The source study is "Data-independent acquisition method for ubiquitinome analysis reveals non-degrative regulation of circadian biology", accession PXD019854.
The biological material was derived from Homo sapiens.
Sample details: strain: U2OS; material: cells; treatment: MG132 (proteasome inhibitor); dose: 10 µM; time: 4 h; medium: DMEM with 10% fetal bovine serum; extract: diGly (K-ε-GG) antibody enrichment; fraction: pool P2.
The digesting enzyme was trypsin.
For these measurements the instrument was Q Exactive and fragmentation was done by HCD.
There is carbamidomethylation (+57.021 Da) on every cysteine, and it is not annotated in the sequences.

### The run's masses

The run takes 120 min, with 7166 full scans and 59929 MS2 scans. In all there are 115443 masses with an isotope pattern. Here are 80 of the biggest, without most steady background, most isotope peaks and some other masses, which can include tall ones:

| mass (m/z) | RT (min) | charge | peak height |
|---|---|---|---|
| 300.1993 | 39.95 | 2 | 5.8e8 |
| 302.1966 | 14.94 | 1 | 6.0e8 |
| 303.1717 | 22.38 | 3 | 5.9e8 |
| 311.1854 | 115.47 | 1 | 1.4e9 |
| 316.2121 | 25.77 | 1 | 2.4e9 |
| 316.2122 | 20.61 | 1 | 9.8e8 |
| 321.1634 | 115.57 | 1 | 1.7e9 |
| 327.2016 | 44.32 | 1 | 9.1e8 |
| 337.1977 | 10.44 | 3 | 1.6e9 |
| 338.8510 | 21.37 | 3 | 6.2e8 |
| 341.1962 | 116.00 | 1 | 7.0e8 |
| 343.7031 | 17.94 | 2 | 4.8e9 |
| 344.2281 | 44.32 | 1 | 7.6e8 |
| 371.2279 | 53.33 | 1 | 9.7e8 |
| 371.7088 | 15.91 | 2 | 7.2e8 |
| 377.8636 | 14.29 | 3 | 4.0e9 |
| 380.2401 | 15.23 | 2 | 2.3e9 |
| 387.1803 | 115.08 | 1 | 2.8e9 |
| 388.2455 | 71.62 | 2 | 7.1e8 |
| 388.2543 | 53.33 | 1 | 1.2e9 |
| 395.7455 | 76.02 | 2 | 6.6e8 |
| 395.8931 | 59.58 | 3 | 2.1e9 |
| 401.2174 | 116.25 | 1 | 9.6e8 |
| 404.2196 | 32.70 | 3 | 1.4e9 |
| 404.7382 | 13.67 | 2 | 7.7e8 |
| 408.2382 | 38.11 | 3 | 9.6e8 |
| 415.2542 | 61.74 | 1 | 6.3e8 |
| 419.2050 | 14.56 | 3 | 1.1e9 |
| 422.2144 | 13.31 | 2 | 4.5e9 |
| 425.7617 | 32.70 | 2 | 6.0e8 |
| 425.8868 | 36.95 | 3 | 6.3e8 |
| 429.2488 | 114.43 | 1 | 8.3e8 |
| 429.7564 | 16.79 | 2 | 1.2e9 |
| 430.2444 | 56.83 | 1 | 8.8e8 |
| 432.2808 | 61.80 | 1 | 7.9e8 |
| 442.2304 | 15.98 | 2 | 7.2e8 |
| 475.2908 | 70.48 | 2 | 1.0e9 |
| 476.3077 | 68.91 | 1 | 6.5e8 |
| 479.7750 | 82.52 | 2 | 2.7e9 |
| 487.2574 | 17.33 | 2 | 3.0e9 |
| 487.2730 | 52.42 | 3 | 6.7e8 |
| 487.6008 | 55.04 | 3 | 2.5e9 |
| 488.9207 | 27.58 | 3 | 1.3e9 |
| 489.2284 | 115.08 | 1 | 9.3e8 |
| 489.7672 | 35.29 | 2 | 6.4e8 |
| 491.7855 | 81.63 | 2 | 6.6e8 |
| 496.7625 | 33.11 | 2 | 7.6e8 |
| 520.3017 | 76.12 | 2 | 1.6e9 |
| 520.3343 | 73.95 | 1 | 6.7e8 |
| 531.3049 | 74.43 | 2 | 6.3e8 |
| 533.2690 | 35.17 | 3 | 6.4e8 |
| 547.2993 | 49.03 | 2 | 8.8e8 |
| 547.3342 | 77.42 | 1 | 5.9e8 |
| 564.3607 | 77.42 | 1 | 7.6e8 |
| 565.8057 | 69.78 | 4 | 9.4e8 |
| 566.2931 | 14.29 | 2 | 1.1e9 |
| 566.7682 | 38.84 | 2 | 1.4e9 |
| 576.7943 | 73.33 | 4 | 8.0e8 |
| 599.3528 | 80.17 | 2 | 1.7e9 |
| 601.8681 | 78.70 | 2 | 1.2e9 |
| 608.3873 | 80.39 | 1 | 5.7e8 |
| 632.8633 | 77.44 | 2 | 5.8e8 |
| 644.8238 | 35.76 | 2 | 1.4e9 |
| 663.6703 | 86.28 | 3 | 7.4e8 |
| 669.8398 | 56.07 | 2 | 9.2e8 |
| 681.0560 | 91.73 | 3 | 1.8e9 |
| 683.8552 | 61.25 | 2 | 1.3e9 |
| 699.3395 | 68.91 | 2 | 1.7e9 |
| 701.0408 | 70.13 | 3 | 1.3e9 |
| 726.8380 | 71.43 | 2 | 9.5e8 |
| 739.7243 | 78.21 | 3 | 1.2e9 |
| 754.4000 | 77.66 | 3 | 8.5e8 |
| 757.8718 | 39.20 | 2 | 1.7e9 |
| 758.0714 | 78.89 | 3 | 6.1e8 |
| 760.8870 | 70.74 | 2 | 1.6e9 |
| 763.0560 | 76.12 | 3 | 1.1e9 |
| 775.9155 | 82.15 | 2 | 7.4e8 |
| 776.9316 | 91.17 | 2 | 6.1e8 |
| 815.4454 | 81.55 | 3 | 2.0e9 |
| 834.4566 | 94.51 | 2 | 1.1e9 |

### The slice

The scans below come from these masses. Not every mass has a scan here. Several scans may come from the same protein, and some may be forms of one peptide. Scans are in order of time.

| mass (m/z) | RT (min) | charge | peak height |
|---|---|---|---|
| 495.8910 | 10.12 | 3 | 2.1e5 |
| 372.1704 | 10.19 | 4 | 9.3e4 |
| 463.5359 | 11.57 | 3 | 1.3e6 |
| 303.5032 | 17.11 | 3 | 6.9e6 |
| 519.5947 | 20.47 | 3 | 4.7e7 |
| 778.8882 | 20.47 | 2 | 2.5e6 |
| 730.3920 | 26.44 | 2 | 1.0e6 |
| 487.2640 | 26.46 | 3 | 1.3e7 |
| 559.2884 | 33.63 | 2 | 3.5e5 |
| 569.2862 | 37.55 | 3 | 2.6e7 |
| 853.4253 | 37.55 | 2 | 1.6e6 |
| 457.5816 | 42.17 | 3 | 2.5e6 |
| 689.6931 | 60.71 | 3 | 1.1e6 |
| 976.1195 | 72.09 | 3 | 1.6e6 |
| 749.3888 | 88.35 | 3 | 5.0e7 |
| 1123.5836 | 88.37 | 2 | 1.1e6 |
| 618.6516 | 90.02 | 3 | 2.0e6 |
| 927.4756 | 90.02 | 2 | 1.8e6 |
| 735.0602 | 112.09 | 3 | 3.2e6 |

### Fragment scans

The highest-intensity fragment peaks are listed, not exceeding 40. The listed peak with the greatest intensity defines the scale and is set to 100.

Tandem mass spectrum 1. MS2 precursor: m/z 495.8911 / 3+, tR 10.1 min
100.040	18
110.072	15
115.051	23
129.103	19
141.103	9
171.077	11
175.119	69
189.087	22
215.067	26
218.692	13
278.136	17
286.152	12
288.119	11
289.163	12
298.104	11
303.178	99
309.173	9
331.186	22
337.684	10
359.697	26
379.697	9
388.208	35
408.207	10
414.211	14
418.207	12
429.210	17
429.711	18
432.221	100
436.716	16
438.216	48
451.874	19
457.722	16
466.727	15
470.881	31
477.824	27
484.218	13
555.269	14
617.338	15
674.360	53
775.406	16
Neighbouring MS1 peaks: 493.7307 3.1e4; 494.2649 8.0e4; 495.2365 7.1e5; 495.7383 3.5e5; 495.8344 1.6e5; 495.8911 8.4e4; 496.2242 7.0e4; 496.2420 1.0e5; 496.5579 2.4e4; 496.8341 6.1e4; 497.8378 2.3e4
Identified fragments: y1 (175.119), y2 (289.163), y3 (418.207), y4 (555.269), y4^2 (278.136), y8-H2O^2 (484.218), imm H (110.072)
Match: EEK(+114.04)ETAEHENR, fairly high, 90%
Protein: Equilibrative nucleobase transporter 1 (SLC43A3, Q8NBI5)

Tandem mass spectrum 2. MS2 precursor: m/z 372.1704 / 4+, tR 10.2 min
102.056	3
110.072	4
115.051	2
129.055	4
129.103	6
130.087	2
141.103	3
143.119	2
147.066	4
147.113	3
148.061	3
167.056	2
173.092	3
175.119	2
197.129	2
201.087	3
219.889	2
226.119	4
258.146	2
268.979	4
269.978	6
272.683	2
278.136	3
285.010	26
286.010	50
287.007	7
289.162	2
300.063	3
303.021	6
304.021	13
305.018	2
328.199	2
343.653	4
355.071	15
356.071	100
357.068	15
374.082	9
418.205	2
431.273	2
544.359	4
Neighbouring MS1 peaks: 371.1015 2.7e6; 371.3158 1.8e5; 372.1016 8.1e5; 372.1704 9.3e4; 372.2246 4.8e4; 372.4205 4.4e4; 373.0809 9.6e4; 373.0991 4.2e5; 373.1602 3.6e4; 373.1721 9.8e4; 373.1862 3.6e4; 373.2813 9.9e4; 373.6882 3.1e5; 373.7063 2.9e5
The same neutral mass as scan 1, in a different charge state and at about the same time. The peaks in common include scan 1's y1, y2, y3 and y4^2.
Identified fragments: y1 (175.119), y2 (289.162), y3 (418.205), y4^2 (278.136), a1 (102.056), imm H (110.072)
Match: EEK(+114.04)ETAEHENR, fairly high, 90%
Protein: Equilibrative nucleobase transporter 1 (SLC43A3, Q8NBI5)

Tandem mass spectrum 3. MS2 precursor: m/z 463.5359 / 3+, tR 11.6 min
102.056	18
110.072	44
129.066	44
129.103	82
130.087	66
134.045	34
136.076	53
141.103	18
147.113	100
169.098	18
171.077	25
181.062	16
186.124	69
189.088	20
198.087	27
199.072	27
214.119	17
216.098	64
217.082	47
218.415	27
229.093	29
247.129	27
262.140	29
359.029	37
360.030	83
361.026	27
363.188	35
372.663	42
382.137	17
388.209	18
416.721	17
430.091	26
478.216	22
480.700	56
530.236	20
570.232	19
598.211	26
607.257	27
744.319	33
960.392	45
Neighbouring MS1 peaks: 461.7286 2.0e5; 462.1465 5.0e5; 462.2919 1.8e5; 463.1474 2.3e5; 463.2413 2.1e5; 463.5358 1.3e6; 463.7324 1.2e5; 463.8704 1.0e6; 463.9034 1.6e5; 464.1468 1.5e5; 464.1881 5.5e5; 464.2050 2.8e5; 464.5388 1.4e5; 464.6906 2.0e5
Identified fragments: y1 (147.113), y2 (262.140), y3 (363.188), y4 (478.216), y5 (607.257), y6 (744.319), y6^2 (372.663), y8 (960.392), y8^2 (480.700), y9^2 (530.236), b2 (216.098), y1-H2O (129.103), y1-NH3 (130.087), b2-H2O (198.087), b2-NH3 (199.072), int(NV-CO) (186.124), int(SE-CO) (189.088), int(NV) (214.119), int(SE) (217.082), int(NN) (229.093), int(HED) (382.137), imm E (102.056), imm H (110.072)
Match: TNNVSEHEDTDK, high, 99%
Protein: Coatomer subunit beta (COPB1, P53618)

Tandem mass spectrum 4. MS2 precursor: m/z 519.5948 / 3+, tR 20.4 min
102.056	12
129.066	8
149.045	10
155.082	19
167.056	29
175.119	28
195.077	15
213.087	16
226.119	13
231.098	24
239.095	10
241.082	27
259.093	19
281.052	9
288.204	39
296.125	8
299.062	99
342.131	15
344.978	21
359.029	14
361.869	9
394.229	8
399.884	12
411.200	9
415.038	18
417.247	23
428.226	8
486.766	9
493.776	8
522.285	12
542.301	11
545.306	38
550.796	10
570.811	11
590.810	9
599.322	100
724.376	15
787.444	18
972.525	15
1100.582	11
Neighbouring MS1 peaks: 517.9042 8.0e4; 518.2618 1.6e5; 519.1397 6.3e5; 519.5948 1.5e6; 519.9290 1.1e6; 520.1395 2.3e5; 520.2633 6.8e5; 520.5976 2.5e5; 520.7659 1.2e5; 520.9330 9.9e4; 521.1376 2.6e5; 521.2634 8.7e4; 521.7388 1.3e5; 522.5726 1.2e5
Identified fragments: y1 (175.119), y2 (288.204), y3 (417.247), y4 (545.306), y5 (787.444), y5^2 (394.229), y7 (972.525), y7^2 (486.766), y8^2 (522.285), y9 (1100.582), y9^2 (550.796), y10^2 (599.322), y10^3 (399.884), b2 (259.093), y10-NH3^2 (590.810), b2-H2O (241.082), b3-H2O (342.131), a1 (102.056), a2 (231.098), int(GA) (129.066), int(PG) (155.082), int(PGA) (226.119), int(PGAGQ) (411.200), int(GQK(+114.04)) (428.226)
Match: EETPGAGQK(+114.04)QELR, high, 99%
Protein: Equilibrative nucleobase transporter 1 (SLC43A3, Q8NBI5)

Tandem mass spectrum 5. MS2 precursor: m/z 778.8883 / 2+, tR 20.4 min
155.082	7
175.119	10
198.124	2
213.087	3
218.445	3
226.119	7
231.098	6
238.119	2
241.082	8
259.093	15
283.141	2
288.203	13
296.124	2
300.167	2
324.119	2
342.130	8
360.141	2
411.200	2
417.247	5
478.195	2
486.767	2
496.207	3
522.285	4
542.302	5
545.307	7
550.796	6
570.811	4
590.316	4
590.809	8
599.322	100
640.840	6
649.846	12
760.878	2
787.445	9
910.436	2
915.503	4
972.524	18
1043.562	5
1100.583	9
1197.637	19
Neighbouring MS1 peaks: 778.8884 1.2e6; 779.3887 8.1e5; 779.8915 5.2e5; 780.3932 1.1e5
The same neutral mass as scan 4, at another charge and at about the same time. The peaks in common include scan 4's y4, y5, y7, y7^2, y8^2, y9, y9^2 and y10^2.
Identified fragments: y1 (175.119), y2 (288.203), y3 (417.247), y4 (545.307), y5 (787.445), y6 (915.503), y7 (972.524), y7^2 (486.767), y8 (1043.562), y8^2 (522.285), y9 (1100.583), y9^2 (550.796), y10 (1197.637), y10^2 (599.322), y11^2 (649.846), b2 (259.093), b3 (360.141), y10-H2O^2 (590.316), y10-NH3^2 (590.809), y11-H2O^2 (640.840), b2-H2O (241.082), b3-H2O (342.130), b5-H2O (496.207), a2 (231.098), int(PG) (155.082), int(PGA) (226.119), int(PGAG) (283.141), int(PGAGQ) (411.200)
Match: EETPGAGQK(+114.04)QELR, high, 99%
Protein: Equilibrative nucleobase transporter 1 (SLC43A3, Q8NBI5)

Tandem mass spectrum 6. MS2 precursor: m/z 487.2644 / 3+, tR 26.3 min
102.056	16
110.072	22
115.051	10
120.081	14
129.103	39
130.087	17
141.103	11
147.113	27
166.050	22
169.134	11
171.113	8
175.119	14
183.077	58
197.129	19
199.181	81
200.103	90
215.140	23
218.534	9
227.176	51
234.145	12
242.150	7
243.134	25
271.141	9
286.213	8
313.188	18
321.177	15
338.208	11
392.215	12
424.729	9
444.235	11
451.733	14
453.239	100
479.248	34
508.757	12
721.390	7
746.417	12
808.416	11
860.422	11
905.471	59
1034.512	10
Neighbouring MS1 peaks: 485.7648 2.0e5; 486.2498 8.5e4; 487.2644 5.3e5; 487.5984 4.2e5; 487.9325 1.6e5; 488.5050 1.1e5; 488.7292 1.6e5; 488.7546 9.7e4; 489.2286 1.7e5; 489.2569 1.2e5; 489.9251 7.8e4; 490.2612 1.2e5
Identified fragments: y1 (147.113), y2 (234.145), y3 (321.177), y4 (392.215), y5 (479.248), y6 (721.390), y7 (808.416), y8 (905.471), y8^2 (453.239), y9 (1034.512), b2 (200.103), b3 (313.188), y1-H2O (129.103), y1-NH3 (130.087), y8-H2O^2 (444.235), y9-H2O^2 (508.757), b2-NH3 (183.077), int(LL-CO) (199.181), int(LE-CO) (215.140), int(LL) (227.176), int(QL) (242.150), int(LE) (243.134), imm E (102.056)
Match: AQLLEPSK(+114.04)SASSK, high, 99%
Protein: Developmentally-regulated GTP-binding protein 2 (DRG2, P55039)

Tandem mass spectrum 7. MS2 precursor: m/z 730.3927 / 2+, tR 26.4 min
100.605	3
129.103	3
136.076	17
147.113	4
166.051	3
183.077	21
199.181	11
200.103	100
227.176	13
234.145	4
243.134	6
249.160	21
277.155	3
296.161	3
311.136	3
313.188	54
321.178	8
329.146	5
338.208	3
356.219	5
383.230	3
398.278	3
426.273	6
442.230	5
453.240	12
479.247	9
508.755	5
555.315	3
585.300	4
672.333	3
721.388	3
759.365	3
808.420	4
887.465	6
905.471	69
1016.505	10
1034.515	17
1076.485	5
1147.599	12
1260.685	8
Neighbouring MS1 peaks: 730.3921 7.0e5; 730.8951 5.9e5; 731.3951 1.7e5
The same neutral mass as scan 6, at another charge and at about the same time. The peaks in common include scan 6's y2, y3, y5, y6, y7, y8, y8^2 and y9.
Identified fragments: y1 (147.113), y2 (234.145), y3 (321.178), y5 (479.247), y6 (721.388), y7 (808.420), y8 (905.471), y8^2 (453.240), y9 (1034.515), y10 (1147.599), y11 (1260.685), b2 (200.103), b3 (313.188), b4 (426.273), b5 (555.315), y1-H2O (129.103), y8-H2O (887.465), y9-H2O (1016.505), y9-H2O^2 (508.755), b2-NH3 (183.077), b3-NH3 (296.161), a4 (398.278), int(LL-CO) (199.181), int(LL) (227.176), int(LE) (243.134), int(LLE-H2O) (338.208), int(LLE) (356.219), int(PSK(+114.04)SA) (585.300), int(PSK(+114.04)SAS) (672.333)
Match: AQLLEPSK(+114.04)SASSK, high, 99%
Protein: Developmentally-regulated GTP-binding protein 2 (DRG2, P55039)

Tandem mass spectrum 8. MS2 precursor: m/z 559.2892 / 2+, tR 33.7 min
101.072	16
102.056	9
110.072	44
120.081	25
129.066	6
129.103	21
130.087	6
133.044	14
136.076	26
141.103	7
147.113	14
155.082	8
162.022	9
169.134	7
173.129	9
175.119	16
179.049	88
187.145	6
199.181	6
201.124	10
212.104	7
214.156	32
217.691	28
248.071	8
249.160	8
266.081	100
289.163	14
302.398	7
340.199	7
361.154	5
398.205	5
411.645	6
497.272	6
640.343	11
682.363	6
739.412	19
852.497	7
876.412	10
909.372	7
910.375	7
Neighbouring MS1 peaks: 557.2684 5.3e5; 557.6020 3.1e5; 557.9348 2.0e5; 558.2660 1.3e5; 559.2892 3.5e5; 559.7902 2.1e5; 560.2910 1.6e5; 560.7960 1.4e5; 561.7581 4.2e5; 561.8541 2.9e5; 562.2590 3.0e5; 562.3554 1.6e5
Identified fragments: y1 (179.049), y2 (266.081), b2 (340.199), b5 (640.343), b6 (739.412), b7 (852.497), y2-H2O (248.071), y3-H2O (361.154), int(PNSV) (398.205), int(PNSVV) (497.272), imm C(cam) (133.044)
Match: K(+114.04)PNSVVISC, high, 99%
Protein: Developmentally-regulated GTP-binding protein 2 (DRG2, P55039)

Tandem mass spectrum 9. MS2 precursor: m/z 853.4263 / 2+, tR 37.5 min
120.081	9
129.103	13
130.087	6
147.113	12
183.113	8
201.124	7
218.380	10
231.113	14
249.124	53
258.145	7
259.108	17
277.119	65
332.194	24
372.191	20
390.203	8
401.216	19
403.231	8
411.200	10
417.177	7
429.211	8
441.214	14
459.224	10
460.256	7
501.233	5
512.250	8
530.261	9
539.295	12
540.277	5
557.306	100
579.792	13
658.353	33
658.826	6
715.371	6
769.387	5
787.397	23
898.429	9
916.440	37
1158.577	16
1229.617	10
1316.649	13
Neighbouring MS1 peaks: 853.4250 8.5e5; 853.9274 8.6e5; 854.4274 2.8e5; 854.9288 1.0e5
Identified fragments: y1 (147.113), y3 (332.194), y4 (403.231), y5 (460.256), y6 (557.306), y7 (658.353), y8 (787.397), y9 (916.440), y10 (1158.577), y10^2 (579.792), y11 (1229.617), y12 (1316.649), y12^2 (658.826), y13^2 (715.371), b2 (277.119), b3 (390.203), y1-H2O (129.103), y1-NH3 (130.087), y2-NH3 (258.145), y6-NH3 (540.277), y8-H2O (769.387), y9-H2O (898.429), b2-H2O (259.108), b3-H2O (372.191), b4-H2O (459.224), b5-H2O (530.261), a2 (249.124), int(LS-H2O) (183.113), int(LS) (201.124), int(SAK(+114.04)) (401.216), int(PGAGQ) (411.200), int(K(+114.04)EE) (501.233), imm F (120.081)
Match: EFLSAK(+114.04)EETPGAGQK, high, 99%
Protein: Equilibrative nucleobase transporter 1 (SLC43A3, Q8NBI5)

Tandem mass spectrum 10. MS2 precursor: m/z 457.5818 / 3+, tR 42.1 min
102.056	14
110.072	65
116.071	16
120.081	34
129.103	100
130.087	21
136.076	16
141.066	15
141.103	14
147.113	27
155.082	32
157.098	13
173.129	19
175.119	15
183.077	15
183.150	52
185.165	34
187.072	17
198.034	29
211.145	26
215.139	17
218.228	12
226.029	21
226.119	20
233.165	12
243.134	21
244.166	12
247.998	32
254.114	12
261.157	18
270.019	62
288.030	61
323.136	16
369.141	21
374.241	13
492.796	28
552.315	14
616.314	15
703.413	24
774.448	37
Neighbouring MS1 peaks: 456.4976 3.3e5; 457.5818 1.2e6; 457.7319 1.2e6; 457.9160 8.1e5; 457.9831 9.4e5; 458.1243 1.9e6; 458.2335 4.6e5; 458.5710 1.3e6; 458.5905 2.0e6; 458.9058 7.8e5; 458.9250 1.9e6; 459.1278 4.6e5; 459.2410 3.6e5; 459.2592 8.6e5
Identified fragments: y1 (147.113), y2 (261.157), y3 (374.241), y5 (703.413), y6 (774.448), y8^2 (492.796), y1-H2O (129.103), y1-NH3 (130.087), b2-H2O (183.077), b3-H2O (254.114), b4-H2O (369.141), a1 (102.056)
Match: EAADPLASK(+114.04)LNK, high, 99%
Protein: Coatomer subunit beta (COPB1, P53618)

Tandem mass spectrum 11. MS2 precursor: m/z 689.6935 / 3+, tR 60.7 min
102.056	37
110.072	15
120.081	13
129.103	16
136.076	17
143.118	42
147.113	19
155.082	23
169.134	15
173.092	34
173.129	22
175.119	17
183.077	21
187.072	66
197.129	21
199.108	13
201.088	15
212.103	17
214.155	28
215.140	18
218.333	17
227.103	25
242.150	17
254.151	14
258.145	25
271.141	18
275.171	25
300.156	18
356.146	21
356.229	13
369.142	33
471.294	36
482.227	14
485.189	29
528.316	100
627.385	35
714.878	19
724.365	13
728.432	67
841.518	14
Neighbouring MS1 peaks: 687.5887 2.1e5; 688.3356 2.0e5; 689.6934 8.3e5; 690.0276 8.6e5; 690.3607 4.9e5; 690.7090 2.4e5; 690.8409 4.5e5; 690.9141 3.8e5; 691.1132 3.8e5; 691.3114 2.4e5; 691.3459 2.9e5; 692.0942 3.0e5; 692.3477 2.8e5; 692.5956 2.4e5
Identified fragments: y1 (147.113), y2 (275.171), y4 (471.294), y5 (528.316), y6 (627.385), y7 (728.432), y8 (841.518), b2 (201.088), y1-H2O (129.103), y2-NH3 (258.145), y3-H2O (356.229), b2-H2O (183.077), b4-H2O (369.142), b5-H2O (482.227), b6-H2O (724.365), a1 (102.056), a2 (173.092), int(GP) (155.082), int(PV-CO) (169.134), int(GE) (187.072), int(PV) (197.129), int(PE-CO) (199.108), int(IT) (215.140), int(PE) (227.103), int(VGP) (254.151), int(GEL) (300.156), int(PEE) (356.146), int(PEEE) (485.189)
Match: EAGELK(+114.04)PEEEITVGPVQK, fairly high, 90%
Protein: Coatomer subunit beta (COPB1, P53618)

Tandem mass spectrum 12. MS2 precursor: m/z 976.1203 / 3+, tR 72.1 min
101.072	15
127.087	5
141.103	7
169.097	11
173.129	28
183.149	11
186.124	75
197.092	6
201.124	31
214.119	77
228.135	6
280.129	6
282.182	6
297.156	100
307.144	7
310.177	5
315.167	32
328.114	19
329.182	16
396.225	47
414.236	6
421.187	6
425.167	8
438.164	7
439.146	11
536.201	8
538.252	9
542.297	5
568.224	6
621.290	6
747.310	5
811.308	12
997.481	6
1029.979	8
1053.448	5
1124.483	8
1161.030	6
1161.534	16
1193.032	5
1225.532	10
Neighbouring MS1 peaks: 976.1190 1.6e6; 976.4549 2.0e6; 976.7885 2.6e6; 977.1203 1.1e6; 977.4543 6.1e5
Identified fragments: y2 (307.144), y3 (421.187), y4 (568.224), y6 (811.308), y7 (1053.448), y8 (1124.483), y9 (1225.532), y19^2 (1193.032), b2 (214.119), b3 (315.167), b4 (414.236), b5 (542.297), y6-CH4SO (747.310), y9-CH4SO (1161.534), y19-CH4SO^2 (1161.030), b2-NH3 (197.092), b3-H2O (297.156), b4-H2O (396.225), a2 (186.124), int(VT-CO) (173.129), int(VT) (201.124), int(VQ) (228.135), int(PDD) (328.114), int(TVQ) (329.182), int(PDDP) (425.167), int(PDDPI) (538.252), imm Q (101.072)
Match: NVTVQPDDPISFM(+15.99)QLTAK(+114.04)NEM(+15.99)NCK, fairly high, 90%
Protein: Coatomer subunit beta (COPB1, P53618)

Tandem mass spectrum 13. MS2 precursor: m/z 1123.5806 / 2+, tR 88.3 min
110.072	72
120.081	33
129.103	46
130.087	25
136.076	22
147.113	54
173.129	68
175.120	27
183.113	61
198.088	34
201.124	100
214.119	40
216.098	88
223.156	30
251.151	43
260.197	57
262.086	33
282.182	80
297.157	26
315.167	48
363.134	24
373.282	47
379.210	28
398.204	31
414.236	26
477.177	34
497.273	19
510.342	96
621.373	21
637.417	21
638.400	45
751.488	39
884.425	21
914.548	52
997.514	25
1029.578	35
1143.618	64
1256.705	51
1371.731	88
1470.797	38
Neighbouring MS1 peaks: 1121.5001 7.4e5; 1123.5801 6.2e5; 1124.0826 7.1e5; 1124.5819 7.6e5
Identified fragments: y1 (147.113), y2 (260.197), y3 (373.282), y4 (510.342), y5 (638.400), y6 (751.488), y7 (914.548), y8 (1029.578), y9 (1143.618), y10 (1256.705), y11 (1371.731), y12 (1470.797), b2 (201.124), b4 (414.236), y1-H2O (129.103), y1-NH3 (130.087), y5-NH3 (621.373), b2-H2O (183.113), b3-H2O (282.182), b5-H2O (497.273), a2 (173.129), int(NT-H2O) (198.088), int(VN) (214.119), int(NT) (216.098), int(HI-CO) (223.156), int(HI) (251.151), int(NM(+15.99)) (262.086), int(TVN-H2O) (297.157), int(TVN) (315.167), int(TNM(+15.99)) (363.134), int(LQH) (379.210), int(NTNM(+15.99)) (477.177), imm H (110.072), imm Y (136.076)
Match: VTVNTNM(+15.99)VDLNDYLQHILK, high, 99%
Protein: Coatomer subunit beta (COPB1, P53618)

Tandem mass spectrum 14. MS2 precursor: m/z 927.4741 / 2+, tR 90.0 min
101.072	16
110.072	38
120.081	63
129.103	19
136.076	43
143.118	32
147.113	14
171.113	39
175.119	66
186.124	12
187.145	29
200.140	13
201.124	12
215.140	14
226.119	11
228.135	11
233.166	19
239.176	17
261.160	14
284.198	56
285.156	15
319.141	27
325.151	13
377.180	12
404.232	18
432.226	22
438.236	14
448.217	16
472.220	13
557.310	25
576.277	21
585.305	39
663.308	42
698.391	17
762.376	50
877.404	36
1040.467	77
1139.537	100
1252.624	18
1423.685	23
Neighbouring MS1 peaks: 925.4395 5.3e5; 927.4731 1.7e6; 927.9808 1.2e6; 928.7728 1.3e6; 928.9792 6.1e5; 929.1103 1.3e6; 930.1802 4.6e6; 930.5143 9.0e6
Identified fragments: y1 (175.119), y3 (377.180), y4 (448.217), y6 (576.277), y7 (663.308), y8 (762.376), y9 (877.404), y10 (1040.467), y11 (1139.537), y12 (1252.624), y14 (1423.685), b2 (171.113), b3 (284.198), b6-NH3 (585.305), b7-NH3 (698.391), a2 (143.118), int(NI-CO) (200.140), int(NI) (228.135), int(IF-CO) (233.166), int(IF) (261.160), int(GNI) (285.156), int(FGN) (319.141), int(IFGN) (432.226), imm F (120.081), imm Y (136.076)
Match: GIIFGNIVYDVSGAASDR, high, 99%
Protein: Coatomer subunit beta (COPB1, P53618)

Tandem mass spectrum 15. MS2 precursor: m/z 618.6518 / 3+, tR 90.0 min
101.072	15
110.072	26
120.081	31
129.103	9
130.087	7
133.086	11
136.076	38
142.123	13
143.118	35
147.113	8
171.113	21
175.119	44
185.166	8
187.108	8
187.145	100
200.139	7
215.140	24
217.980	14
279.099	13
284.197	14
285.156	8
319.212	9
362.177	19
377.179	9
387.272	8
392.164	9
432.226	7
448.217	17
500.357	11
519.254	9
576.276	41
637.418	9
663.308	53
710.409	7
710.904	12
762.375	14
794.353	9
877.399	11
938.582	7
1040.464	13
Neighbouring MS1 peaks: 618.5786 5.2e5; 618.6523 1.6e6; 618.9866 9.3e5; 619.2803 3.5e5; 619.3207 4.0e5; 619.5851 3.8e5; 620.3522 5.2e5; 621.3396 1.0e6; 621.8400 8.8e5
The same neutral mass as scan 14, at another charge and at about the same time. The peaks in common include scan 14's y1, y3, y4, y6, y7, y8, y9 and y10.
Identified fragments: y1 (175.119), y3 (377.179), y4 (448.217), y5 (519.254), y6 (576.276), y7 (663.308), y8 (762.375), y9 (877.399), y10 (1040.464), b2 (171.113), b3 (284.197), a2 (143.118), int(VS) (187.108), int(YD) (279.099), int(GNI) (285.156), int(IFGN) (432.226), imm F (120.081), imm Y (136.076)
Match: GIIFGNIVYDVSGAASDR, high, 99%
Protein: Coatomer subunit beta (COPB1, P53618)

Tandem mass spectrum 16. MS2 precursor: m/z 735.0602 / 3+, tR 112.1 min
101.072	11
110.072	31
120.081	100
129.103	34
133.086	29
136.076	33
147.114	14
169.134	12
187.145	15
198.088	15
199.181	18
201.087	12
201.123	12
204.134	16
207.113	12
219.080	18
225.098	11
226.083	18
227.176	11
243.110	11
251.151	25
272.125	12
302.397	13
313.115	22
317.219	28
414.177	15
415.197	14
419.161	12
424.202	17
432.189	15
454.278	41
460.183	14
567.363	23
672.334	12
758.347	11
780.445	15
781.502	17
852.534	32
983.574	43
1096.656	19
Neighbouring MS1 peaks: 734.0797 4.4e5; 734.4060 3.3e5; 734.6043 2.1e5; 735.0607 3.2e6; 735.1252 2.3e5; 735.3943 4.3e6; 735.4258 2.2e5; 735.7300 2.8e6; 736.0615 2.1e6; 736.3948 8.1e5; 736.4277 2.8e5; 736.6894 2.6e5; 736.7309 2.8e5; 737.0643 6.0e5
Identified fragments: y1 (147.114), y2 (204.134), y3 (317.219), y4 (454.278), y5 (567.363), y7 (781.502), y8 (852.534), y9 (983.574), y10 (1096.656), b2 (243.110), y1-H2O (129.103), b2-H2O (225.098), b2-NH3 (226.083), b3-NH3 (313.115), b4-NH3 (460.183), b7-H2O (758.347), a1 (101.072), int(LL-CO) (199.181), int(AE) (201.087), int(AM(+15.99)) (219.080), int(LL) (227.176), int(LH) (251.151), int(AEA) (272.125), int(AEAM(+15.99)) (419.161), imm H (110.072), imm F (120.081)
Match: QNSFVAEAM(+15.99)LLMATILHLGK, high, 99%
Protein: Coatomer subunit beta (COPB1, P53618)

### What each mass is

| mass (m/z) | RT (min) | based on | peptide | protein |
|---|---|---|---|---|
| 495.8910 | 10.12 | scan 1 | EEK(+114.04)ETAEHENR | SLC43A3 |
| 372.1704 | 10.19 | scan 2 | EEK(+114.04)ETAEHENR | SLC43A3 |
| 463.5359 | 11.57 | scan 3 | TNNVSEHEDTDK | COPB1 |
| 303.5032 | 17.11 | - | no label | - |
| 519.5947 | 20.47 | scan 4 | EETPGAGQK(+114.04)QELR | SLC43A3 |
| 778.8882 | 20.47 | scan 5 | EETPGAGQK(+114.04)QELR | SLC43A3 |
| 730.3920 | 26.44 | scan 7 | AQLLEPSK(+114.04)SASSK | DRG2 |
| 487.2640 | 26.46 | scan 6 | AQLLEPSK(+114.04)SASSK | DRG2 |
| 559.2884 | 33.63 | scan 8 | K(+114.04)PNSVVISC | DRG2 |
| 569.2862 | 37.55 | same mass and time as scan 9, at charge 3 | EFLSAK(+114.04)EETPGAGQK | SLC43A3 |
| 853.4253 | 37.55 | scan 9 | EFLSAK(+114.04)EETPGAGQK | SLC43A3 |
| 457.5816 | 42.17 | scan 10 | EAADPLASK(+114.04)LNK | COPB1 |
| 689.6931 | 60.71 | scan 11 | EAGELK(+114.04)PEEEITVGPVQK | COPB1 |
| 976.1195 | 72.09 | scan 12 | NVTVQPDDPISFM(+15.99)QLTAK(+114.04)NEM(+15.99)NCK | COPB1 |
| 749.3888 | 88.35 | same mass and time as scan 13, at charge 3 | VTVNTNM(+15.99)VDLNDYLQHILK | COPB1 |
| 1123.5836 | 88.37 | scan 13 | VTVNTNM(+15.99)VDLNDYLQHILK | COPB1 |
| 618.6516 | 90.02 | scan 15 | GIIFGNIVYDVSGAASDR | COPB1 |
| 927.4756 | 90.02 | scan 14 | GIIFGNIVYDVSGAASDR | COPB1 |
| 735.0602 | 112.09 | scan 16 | QNSFVAEAM(+15.99)LLMATILHLGK | COPB1 |

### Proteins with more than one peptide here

- Scans 1, 2, 4, 5 and 9: 3 peptides of Equilibrative nucleobase transporter 1 (SLC43A3, Q8NBI5). These scans cover residues 234-244 and 250-268 of its 491 residues.
- Scans 3, 10, 11, 12, 13, 14, 15 and 16: 7 peptides of Coatomer subunit beta (COPB1, P53618). These scans cover residues 367-378, 496-513, 578-597, 662-685, 704-715, 797-814 and 853-871 of its 953 residues.
- Scans 6, 7 and 8: 2 peptides of Developmentally-regulated GTP-binding protein 2 (DRG2, P55039). These scans cover residues 39-51 and 262-270 of its 364 residues.